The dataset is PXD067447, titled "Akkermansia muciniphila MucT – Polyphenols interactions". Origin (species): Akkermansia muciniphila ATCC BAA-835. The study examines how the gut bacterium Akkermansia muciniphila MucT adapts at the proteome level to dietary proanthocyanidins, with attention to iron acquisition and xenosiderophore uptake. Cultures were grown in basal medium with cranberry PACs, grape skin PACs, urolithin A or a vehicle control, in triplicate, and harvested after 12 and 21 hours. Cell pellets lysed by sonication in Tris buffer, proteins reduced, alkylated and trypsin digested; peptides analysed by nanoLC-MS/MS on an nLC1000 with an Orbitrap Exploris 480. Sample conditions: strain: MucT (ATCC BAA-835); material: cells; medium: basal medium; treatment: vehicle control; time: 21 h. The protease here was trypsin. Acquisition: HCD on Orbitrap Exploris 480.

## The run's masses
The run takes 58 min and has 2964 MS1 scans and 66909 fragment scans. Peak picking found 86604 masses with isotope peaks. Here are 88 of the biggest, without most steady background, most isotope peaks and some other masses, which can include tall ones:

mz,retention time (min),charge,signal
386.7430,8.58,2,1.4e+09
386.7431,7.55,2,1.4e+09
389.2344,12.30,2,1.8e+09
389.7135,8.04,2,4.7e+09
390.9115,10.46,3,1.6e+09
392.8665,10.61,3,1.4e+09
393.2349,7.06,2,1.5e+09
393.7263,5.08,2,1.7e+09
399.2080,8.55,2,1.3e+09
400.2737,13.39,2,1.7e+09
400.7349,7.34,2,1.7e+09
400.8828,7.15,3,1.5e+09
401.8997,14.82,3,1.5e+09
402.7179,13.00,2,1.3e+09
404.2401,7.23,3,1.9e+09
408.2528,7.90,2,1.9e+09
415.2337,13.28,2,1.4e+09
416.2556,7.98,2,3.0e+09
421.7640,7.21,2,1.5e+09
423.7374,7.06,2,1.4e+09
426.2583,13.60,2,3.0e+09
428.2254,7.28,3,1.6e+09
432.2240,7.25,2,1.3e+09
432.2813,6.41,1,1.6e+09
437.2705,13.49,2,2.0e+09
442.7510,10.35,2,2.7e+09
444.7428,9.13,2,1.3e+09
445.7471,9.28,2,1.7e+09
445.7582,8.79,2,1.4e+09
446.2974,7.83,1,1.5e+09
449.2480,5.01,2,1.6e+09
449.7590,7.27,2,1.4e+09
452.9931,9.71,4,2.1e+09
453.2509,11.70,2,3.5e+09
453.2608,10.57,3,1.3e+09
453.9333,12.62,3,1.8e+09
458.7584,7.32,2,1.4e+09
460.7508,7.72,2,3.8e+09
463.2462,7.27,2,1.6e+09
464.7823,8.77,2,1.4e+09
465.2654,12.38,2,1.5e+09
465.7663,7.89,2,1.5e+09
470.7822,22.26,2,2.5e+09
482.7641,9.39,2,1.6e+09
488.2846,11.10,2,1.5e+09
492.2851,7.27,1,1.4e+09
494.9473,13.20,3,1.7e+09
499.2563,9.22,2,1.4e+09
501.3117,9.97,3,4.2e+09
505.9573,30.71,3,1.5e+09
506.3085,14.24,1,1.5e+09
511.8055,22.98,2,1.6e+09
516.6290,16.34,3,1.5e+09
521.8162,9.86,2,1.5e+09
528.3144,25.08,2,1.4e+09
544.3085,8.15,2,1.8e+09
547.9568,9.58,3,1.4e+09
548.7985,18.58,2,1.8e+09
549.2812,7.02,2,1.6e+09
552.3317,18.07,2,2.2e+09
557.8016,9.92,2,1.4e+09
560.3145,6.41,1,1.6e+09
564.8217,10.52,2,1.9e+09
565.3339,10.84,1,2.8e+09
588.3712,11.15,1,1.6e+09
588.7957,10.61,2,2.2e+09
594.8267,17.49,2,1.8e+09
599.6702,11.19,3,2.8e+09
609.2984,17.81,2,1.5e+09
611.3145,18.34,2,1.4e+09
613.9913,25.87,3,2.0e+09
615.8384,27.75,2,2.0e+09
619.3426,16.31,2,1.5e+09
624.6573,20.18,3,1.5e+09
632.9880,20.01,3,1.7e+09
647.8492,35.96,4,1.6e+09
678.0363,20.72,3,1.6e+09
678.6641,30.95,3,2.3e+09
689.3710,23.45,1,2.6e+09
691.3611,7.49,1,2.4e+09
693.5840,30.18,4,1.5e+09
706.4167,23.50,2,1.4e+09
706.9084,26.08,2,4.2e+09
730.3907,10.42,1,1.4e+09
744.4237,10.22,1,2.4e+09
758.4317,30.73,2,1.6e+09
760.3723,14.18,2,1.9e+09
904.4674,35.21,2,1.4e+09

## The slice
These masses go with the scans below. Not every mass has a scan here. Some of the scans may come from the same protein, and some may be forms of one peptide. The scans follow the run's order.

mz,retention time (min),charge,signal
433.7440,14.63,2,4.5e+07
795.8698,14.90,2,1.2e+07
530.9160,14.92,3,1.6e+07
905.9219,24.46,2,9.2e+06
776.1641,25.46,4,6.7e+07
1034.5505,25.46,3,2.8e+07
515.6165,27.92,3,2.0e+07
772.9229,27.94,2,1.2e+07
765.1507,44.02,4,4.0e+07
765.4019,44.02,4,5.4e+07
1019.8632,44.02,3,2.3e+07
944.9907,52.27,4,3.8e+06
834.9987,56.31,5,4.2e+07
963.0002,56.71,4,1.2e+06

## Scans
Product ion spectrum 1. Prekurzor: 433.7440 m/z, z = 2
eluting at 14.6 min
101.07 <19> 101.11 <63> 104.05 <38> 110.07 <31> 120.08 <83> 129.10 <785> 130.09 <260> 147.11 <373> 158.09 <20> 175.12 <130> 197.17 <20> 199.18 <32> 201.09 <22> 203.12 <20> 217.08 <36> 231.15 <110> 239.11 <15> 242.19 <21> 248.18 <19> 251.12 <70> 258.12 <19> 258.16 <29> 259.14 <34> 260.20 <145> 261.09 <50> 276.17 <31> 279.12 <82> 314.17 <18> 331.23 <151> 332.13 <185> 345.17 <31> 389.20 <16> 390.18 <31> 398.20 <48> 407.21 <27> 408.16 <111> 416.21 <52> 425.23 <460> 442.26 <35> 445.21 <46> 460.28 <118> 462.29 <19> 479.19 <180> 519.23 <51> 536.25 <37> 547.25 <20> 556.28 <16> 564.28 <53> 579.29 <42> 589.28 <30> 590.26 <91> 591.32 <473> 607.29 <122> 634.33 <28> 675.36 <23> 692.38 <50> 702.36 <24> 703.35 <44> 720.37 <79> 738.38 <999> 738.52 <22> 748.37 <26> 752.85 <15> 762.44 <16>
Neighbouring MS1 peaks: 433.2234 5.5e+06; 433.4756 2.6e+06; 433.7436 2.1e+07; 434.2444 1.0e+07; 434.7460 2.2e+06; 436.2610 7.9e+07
Interpretation: KFMEALK (confidence 0.99)
Ion assignments:
147.11,y1
260.20,y2
331.23,y3
460.28,y4
591.32,y5
738.38,y6
276.17,b2
407.21,b3
536.25,b4
607.29,b5
720.37,b6
129.10,y1-H2O
130.09,y1-NH3
242.19,y2-H2O
442.26,y4-H2O
258.16,b2-H2O
259.14,b2-NH3
389.20,b3-H2O
390.18,b3-NH3
519.23,b4-NH3
589.28,b5-H2O
590.26,b5-NH3
702.36,b6-H2O
703.35,b6-NH3
101.11,a1
248.18,a2
579.29,a5
692.38,a6
425.23,parent-NH3++
201.09,int EA
251.12,int FM-CO
261.09,int ME
279.12,int FM
314.17,int EAL
332.13,int MEA
408.16,int FME
445.21,int MEAL
479.19,int FMEA
104.05,immonium M
120.08,immonium F

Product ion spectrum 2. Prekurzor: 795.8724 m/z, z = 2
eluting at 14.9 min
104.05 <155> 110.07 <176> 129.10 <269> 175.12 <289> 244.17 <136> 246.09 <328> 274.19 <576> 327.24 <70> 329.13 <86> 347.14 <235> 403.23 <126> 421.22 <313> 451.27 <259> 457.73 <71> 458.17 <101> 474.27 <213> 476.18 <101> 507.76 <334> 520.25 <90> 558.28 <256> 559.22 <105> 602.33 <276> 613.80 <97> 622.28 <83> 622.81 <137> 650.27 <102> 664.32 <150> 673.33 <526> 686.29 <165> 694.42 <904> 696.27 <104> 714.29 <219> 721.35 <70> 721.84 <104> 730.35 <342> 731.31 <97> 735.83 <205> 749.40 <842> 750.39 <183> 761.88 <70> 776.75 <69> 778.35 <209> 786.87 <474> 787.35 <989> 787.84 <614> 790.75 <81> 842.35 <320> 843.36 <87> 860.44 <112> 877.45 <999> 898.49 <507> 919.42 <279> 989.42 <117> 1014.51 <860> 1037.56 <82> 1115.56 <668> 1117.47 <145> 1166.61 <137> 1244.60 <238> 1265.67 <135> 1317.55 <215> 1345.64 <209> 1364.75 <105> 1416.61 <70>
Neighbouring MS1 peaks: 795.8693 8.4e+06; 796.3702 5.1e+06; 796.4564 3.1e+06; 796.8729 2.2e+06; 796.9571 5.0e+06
Interpretation: MNTETHQFQAEVR (confidence 0.99)
Ion assignments:
175.12,y1
274.19,y2
403.23,y3
474.27,y4
602.33,y5
749.40,y6
877.45,y7
1014.51,y8
507.76,y8++
1115.56,y9
558.28,y9++
1244.60,y10
622.81,y10++
1345.64,y11
673.33,y11++
730.35,y12++
246.09,b2
347.14,b3
476.18,b4
714.29,b6
842.35,b7
989.42,b8
1117.47,b9
1317.55,b11
1416.61,b12
613.80,y10-H2O++
664.32,y11-H2O++
721.35,y12-H2O++
721.84,y12-NH3++
329.13,b3-H2O
458.17,b4-H2O
559.22,b5-H2O
696.27,b6-H2O
650.27,b11-H2O++
686.29,a6
786.87,parent-H2O++
787.35,parent-NH3++
104.05,immonium M
110.07,immonium H
Probable second peptide in the scan: KVVVEDLDPPAGKPK [z=2] - y2 244.17, b3 327.24, y7 694.42, b8 898.49, y10 1037.56, y11 1166.61, y12 1265.67, y13 1364.75

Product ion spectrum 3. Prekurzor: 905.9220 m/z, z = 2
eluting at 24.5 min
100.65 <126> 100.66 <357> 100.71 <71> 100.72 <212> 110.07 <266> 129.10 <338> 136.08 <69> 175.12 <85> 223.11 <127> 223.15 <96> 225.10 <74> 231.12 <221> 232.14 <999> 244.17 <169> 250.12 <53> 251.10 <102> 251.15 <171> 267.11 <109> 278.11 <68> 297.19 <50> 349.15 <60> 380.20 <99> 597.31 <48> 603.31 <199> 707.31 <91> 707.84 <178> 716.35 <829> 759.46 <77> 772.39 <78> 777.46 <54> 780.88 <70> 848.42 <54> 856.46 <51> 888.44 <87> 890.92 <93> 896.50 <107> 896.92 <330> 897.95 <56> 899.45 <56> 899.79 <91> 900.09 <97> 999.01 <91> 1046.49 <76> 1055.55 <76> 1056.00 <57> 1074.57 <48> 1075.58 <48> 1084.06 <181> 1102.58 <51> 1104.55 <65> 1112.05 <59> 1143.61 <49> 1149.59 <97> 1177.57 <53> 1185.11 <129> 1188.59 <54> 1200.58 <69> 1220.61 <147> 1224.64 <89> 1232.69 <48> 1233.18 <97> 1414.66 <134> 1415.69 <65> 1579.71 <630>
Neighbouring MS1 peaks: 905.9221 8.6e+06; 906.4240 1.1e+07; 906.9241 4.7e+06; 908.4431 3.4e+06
Interpretation: SYEPEAASLRWSSDGR (confidence 0.90)
Ion assignments:
175.12,y1
232.14,y2
707.31,y6
603.31,y11++
716.35,y13++
780.88,y14++
251.10,b2
1579.71,b14
1046.49,y9-NH3
707.84,y13-NH3++
223.11,a2
896.92,parent-H2O++
136.08,immonium Y

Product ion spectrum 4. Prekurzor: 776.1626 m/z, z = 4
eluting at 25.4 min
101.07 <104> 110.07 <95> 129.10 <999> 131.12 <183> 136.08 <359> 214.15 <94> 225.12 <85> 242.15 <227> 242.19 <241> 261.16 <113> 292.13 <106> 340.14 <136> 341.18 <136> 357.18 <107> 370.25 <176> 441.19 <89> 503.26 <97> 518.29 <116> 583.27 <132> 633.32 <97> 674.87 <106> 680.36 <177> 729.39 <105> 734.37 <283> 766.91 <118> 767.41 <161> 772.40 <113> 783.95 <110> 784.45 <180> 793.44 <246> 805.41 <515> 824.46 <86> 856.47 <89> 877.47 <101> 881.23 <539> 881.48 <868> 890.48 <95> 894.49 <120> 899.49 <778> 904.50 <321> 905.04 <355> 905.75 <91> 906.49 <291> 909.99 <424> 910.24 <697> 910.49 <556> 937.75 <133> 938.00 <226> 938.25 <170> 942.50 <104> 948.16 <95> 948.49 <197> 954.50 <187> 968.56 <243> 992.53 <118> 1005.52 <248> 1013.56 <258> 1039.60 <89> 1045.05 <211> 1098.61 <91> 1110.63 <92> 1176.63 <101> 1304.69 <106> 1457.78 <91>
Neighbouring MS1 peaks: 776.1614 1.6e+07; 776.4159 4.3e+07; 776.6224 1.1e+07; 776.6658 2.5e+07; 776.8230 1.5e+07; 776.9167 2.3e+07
Interpretation: LKQLTDSNIYQPDKPLEITVATDKENK (confidence 0.99)
Ion assignments:
261.16,y2
518.29,y4
633.32,y5
734.37,y6
805.41,y7
1005.52,y9
503.26,y9++
1457.78,y13
729.39,y13++
793.44,y14++
899.49,y16++
1045.05,y18++
242.19,b2
370.25,b3
1013.56,b9
1176.63,b10
1304.69,b11
992.53,b17++
129.10,y1-H2O
784.45,y14-H2O++
890.48,y16-H2O++
954.50,y17-H2O++
341.18,int PDK
680.36,int PDKPLE
101.07,immonium Q
136.08,immonium Y

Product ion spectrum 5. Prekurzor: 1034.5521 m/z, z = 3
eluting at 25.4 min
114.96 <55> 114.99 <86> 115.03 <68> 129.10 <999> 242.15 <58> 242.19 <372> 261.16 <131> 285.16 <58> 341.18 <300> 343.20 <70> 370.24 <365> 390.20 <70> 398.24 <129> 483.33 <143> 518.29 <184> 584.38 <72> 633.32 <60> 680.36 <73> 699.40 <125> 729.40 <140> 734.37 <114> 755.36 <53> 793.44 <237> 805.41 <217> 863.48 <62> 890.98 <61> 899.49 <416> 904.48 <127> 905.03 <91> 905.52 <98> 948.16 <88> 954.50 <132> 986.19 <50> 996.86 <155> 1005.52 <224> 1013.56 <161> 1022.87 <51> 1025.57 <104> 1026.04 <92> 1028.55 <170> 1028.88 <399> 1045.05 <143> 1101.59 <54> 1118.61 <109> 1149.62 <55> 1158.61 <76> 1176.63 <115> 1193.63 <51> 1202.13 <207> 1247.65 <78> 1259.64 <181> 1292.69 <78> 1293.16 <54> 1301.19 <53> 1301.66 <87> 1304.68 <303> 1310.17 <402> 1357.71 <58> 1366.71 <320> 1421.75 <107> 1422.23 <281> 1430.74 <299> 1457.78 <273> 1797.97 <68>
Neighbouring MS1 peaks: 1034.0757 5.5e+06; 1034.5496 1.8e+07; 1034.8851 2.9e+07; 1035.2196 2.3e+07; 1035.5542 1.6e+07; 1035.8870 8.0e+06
Same neutral mass as scan 4, in a different charge state and at about the same time. The peaks in common include that scan's y6, y7, y9, y13, y13++, y14++, y16++ and y18++.
Interpretation: LKQLTDSNIYQPDKPLEITVATDKENK (confidence 0.99)
Ion assignments:
261.16,y2
390.20,y3
518.29,y4
633.32,y5
734.37,y6
805.41,y7
904.48,y8
1005.52,y9
1118.61,y10
1247.65,y11
1457.78,y13
729.40,y13++
793.44,y14++
1797.97,y16
899.49,y16++
1045.05,y18++
1101.59,y19++
1158.61,y20++
1202.13,y21++
1259.64,y22++
1310.17,y23++
1366.71,y24++
1430.74,y25++
996.86,y26+++
242.19,b2
370.24,b3
483.33,b4
584.38,b5
699.40,b6
1013.56,b9
1176.63,b10
1304.68,b11
1292.69,b23++
129.10,y1-H2O
890.98,y16-NH3++
954.50,y17-H2O++
1301.66,y23-NH3++
1028.55,parent-H2O+++
1028.88,parent-NH3+++
242.15,int QL
341.18,int PDK
343.20,int QLT
680.36,int PDKPLE

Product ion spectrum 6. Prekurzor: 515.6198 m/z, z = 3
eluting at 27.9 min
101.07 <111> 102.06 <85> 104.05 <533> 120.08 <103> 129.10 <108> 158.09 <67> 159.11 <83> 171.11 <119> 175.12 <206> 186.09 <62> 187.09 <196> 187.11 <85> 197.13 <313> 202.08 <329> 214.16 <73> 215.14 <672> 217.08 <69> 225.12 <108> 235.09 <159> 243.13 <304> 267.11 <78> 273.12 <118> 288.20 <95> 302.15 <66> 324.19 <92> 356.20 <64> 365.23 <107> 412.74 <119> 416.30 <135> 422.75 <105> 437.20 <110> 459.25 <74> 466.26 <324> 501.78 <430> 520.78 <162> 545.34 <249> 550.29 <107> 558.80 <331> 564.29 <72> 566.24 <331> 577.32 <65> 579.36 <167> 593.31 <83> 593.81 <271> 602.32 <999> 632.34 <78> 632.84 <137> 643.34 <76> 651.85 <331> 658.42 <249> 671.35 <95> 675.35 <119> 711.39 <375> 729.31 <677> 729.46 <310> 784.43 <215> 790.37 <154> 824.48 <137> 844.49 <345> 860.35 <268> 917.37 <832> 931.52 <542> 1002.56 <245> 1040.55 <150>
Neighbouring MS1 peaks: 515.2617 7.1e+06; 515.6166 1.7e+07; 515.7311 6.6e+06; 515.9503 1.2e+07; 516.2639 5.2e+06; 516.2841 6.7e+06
Interpretation: ELVSNASDALEKLR (confidence 0.90)
Ion assignments:
175.12,y1
288.20,y2
416.30,y3
545.34,y4
658.42,y5
729.46,y6
365.23,y6++
844.49,y7
422.75,y7++
931.52,y8
466.26,y8++
1002.56,y9
501.78,y9++
558.80,y10++
602.32,y11++
651.85,y12++
243.13,b2
158.09,y1-NH3
550.29,y10-NH3++
593.31,y11-H2O++
593.81,y11-NH3++
643.34,y12-NH3++
225.12,b2-H2O
324.19,b3-H2O
102.06,a1
215.14,a2
159.11,int VS-CO
186.09,int NA
187.11,int VS
202.08,int SN
273.12,int SNA
Probable second peptide in the scan: LGMYEMMR [z=2] - b2 171.11, b3 302.15, y3 437.20, y4 566.24, y5 729.31, y6 860.35, y7 917.37

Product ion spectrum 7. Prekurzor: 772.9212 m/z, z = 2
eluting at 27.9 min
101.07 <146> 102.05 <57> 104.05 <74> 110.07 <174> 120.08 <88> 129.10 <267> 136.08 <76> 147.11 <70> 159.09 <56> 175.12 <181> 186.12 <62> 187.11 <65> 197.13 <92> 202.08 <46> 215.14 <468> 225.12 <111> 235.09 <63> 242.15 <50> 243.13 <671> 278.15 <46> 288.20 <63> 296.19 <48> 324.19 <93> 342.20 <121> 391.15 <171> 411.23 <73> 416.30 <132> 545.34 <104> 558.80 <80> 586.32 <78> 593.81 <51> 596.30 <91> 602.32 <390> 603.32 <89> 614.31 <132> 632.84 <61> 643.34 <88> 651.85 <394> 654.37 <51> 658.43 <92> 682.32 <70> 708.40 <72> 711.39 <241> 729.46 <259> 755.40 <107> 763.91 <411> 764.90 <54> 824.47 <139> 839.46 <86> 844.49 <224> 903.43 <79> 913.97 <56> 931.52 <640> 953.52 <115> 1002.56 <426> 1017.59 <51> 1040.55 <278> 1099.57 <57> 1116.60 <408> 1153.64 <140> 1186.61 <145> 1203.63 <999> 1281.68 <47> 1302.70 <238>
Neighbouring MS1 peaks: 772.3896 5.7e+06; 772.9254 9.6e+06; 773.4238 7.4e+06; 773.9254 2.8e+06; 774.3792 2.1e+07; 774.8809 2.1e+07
Same neutral mass as scan 6, in a different charge state and at about the same time. Recurring here: scan 6's y5, y6, y7, y8, y9, y10++, y11++ and y12++.
Interpretation: ELVSNASDALEKLR (confidence 0.99)
Ion assignments:
175.12,y1
288.20,y2
416.30,y3
545.34,y4
658.43,y5
729.46,y6
844.49,y7
931.52,y8
1002.56,y9
1116.60,y10
558.80,y10++
1203.63,y11
602.32,y11++
1302.70,y12
651.85,y12++
708.40,y13++
243.13,b2
342.20,b3
614.31,b6
1099.57,y10-NH3
1186.61,y11-NH3
593.81,y11-NH3++
643.34,y12-NH3++
225.12,b2-H2O
324.19,b3-H2O
411.23,b4-H2O
596.30,b6-H2O
102.05,a1
215.14,a2
586.32,a6
763.91,parent-H2O++
187.11,int VS
202.08,int SN
Probable second peptide in the scan: MMQLSEIGGHLTAR [z=2] - b3 391.15, y6 654.37, y7 711.39, y8 824.47, y9 953.52, y10 1040.55, y11 1153.64

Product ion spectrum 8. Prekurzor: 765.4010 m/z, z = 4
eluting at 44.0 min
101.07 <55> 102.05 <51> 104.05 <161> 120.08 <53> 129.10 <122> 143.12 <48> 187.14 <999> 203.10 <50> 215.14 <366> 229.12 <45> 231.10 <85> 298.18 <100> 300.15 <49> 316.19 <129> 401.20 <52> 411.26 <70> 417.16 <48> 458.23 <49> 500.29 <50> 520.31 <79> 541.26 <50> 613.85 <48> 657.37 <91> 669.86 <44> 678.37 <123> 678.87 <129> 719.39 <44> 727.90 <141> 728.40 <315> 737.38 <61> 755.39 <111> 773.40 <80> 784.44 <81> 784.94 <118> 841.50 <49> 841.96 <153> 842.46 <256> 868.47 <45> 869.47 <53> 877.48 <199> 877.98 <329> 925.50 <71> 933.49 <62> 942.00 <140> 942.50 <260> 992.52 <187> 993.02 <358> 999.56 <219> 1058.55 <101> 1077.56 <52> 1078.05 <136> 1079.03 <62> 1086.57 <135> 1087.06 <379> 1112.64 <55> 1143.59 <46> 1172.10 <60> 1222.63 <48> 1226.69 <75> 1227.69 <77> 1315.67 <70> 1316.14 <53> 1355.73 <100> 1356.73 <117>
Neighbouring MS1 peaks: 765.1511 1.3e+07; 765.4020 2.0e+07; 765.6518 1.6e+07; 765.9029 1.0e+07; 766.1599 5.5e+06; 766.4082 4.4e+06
Interpretation: TITIADTGIGMTEADLVEN[Deamidated]LGTIAHSGTKK (confidence 0.85)
Ion assignments:
520.31,y5
657.37,y6
728.40,y7
841.50,y8
999.56,y10
500.29,y10++
1112.64,y11
1227.69,y12
1356.73,y13
678.87,y13++
784.94,y15++
842.46,y16++
877.98,y17++
942.50,y18++
993.02,y19++
1058.55,y20++
1087.06,y21++
1143.59,y22++
1172.10,y23++
1222.63,y24++
1315.67,y26++
215.14,b2
316.19,b3
773.40,b8
129.10,y1-H2O
669.86,y13-H2O++
719.39,y14-H2O++
869.47,y17-NH3++
933.49,y18-H2O++
1078.05,y21-H2O++
298.18,b3-H2O
411.26,b4-H2O
755.39,b8-H2O
868.47,b9-H2O
925.50,b10-H2O
187.14,a2
401.20,int TIAD
102.05,immonium E
104.05,immonium M

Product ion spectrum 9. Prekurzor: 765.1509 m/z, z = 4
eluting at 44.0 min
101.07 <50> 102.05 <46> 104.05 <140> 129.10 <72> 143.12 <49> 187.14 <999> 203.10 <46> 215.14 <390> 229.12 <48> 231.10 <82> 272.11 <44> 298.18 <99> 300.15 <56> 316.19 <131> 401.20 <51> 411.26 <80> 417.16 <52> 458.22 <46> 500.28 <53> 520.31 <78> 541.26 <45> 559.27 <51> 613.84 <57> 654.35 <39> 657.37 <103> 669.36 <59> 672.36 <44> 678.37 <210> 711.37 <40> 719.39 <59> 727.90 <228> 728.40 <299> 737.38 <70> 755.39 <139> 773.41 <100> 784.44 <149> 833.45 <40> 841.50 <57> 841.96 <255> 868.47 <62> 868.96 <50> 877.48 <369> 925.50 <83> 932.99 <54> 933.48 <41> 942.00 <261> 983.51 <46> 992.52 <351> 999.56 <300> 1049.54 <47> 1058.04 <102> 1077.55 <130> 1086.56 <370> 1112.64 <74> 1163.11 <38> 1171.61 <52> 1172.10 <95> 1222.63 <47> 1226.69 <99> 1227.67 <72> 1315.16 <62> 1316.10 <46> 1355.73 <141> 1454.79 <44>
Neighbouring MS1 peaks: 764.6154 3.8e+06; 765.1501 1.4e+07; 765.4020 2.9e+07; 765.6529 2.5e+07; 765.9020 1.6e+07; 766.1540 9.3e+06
Relative to scan 8, this peptide measures about 1.00 Da lighter. Shared peaks include that scan's b3, b8, y5, y6, y7, y10, y10++ and y11. Moved by the same mass, divided by the ion's charge: that scan's y12 to 1226.69, y13 to 1355.73, y13++ to 678.37, y15++ to 784.44, y16++ to 841.96.
Interpretation: TITIADTGIGMTEADLVENLGTIAHSGTKK (confidence 0.99)
Ion assignments:
520.31,y5
657.37,y6
728.40,y7
999.56,y10
500.28,y10++
1112.64,y11
1226.69,y12
613.84,y12++
1355.73,y13
678.37,y13++
1454.79,y14
727.90,y14++
784.44,y15++
841.96,y16++
877.48,y17++
942.00,y18++
992.52,y19++
1058.04,y20++
1086.56,y21++
1171.61,y23++
1315.16,y26++
215.14,b2
316.19,b3
773.41,b8
129.10,y1-H2O
669.36,y13-H2O++
719.39,y14-NH3++
833.45,y16-NH3++
868.96,y17-NH3++
932.99,y18-H2O++
933.48,y18-NH3++
983.51,y19-H2O++
1049.54,y20-NH3++
1077.55,y21-H2O++
298.18,b3-H2O
411.26,b4-H2O
755.39,b8-H2O
868.47,b9-H2O
925.50,b10-H2O
187.14,a2
203.10,int TE-CO
229.12,int DL
231.10,int TE
300.15,int IAD
401.20,int TIAD
417.16,int TEAD
102.05,immonium E
104.05,immonium M
1172.10,y23++ M+1

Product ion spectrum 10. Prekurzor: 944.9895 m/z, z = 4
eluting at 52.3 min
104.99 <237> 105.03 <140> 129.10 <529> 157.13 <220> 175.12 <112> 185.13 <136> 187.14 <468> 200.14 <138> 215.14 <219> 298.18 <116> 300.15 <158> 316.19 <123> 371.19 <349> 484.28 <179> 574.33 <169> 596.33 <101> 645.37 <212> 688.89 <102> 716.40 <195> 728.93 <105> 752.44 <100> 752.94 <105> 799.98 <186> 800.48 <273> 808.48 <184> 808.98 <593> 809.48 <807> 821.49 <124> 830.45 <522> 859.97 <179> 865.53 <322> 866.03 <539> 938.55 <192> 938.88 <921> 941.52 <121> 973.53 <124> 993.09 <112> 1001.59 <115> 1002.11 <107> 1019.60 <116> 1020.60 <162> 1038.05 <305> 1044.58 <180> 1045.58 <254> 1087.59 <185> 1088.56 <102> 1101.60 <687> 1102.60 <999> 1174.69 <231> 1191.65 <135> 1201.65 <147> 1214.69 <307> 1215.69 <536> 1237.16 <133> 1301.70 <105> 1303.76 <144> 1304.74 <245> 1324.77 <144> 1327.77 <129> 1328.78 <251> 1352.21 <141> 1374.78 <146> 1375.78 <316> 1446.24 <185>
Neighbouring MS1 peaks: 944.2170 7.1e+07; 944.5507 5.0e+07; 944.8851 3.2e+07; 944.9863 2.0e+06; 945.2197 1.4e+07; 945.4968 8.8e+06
Compared with scan 9, the neutral mass is about 719.35 Da heavier. The peaks in common include scan 9's b2 and b3. Shifted by that mass, divided by the ion's charge: scan 9's y10++ to 859.97 (y16++ here), y12++ to 973.53 (y18++ here), y13++ to 1038.05 (y19++ here), y14++ to 1087.59 (y20++ here), y16++ to 1201.65 (y22++ here).
Interpretation: TITIADTGIGMTEADLVENLGTIAHSGTKKFMEALK (confidence 0.90)
Ion assignments:
859.97,y16++
973.53,y18++
1038.05,y19++
1087.59,y20++
1201.65,y22++
1237.16,y23++
1301.70,y24++
1352.21,y25++
1446.24,y27++
215.14,b2
316.19,b3
129.10,y1-H2O
298.18,b3-H2O
187.14,a2

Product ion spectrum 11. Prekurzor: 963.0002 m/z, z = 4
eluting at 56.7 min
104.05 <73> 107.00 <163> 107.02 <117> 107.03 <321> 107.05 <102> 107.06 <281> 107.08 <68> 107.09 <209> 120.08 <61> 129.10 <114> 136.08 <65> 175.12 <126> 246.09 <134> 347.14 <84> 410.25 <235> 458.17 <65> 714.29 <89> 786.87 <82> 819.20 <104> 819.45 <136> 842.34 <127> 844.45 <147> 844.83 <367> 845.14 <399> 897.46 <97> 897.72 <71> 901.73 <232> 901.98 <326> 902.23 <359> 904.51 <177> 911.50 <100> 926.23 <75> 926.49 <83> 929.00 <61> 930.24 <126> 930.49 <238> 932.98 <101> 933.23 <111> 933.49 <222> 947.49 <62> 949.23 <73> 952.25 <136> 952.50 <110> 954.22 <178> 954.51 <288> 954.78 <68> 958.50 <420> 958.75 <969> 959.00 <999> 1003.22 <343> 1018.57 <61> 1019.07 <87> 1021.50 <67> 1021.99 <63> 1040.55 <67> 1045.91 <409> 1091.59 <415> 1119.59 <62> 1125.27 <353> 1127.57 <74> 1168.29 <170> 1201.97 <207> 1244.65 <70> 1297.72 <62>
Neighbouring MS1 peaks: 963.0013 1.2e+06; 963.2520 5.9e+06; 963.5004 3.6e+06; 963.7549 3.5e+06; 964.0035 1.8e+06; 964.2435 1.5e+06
Against scan 2, the neutral mass is about 2258.24 Da heavier. Recurring here: that scan's b2, b3, b6, b7 and y1.
Interpretation: MNTETHQFQAEVRQLLDIVINALYSDREIFVR (confidence 0.90)
Ion assignments:
175.12,y1
410.25,y6++
904.51,y15++
1018.57,y17++
844.83,y21+++
911.50,y23+++
1003.22,y25+++
1045.91,y26+++
1091.59,y27+++
1125.27,y28+++
1168.29,y29+++
1201.97,y30+++
901.73,y30++++
930.24,y31++++
246.09,b2
347.14,b3
714.29,b6
842.34,b7
786.87,b13++
1021.50,b17++
1127.57,b19++
458.17,b4-H2O
958.50,parent-H2O++++
958.75,parent-NH3++++
104.05,immonium M
120.08,immonium F
136.08,immonium Y
901.98,y30++++ M+1
902.23,y30++++ M+2
930.49,y31++++ M+1
959.00,parent-NH3++++ M+1
1019.07,y17++ M+1

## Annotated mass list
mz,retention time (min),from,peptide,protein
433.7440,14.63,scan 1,KFMEALK,htpG
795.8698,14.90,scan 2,MNTETHQFQAEVR,htpG
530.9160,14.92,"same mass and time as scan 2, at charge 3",MNTETHQFQAEVR,htpG
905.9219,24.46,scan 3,SYEPEAASLRWSSDGR,htpG
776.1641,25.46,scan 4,LKQLTDSNIYQPDKPLEITVATDKENK,htpG
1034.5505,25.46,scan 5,LKQLTDSNIYQPDKPLEITVATDKENK,htpG
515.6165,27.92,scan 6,ELVSNASDALEKLR,htpG
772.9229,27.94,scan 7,ELVSNASDALEKLR,htpG
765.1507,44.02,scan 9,TITIADTGIGMTEADLVENLGTIAHSGTKK,htpG
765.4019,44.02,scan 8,TITIADTGIGMTEADLVEN[Deamidated]LGTIAHSGTKK,htpG
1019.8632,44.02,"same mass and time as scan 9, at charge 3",TITIADTGIGMTEADLVENLGTIAHSGTKK,htpG
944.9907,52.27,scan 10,TITIADTGIGMTEADLVENLGTIAHSGTKKFMEALK,htpG
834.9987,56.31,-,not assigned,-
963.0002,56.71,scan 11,MNTETHQFQAEVRQLLDIVINALYSDREIFVR,htpG

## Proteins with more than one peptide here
- Scans 1, 2, 3, 4, 5, 6, 7, 8, 9, 10 and 11: 8 peptides of Chaperone protein HtpG (htpG, B2UP42). These scans cover residues 1-109 and 142-157 of its 613 residues.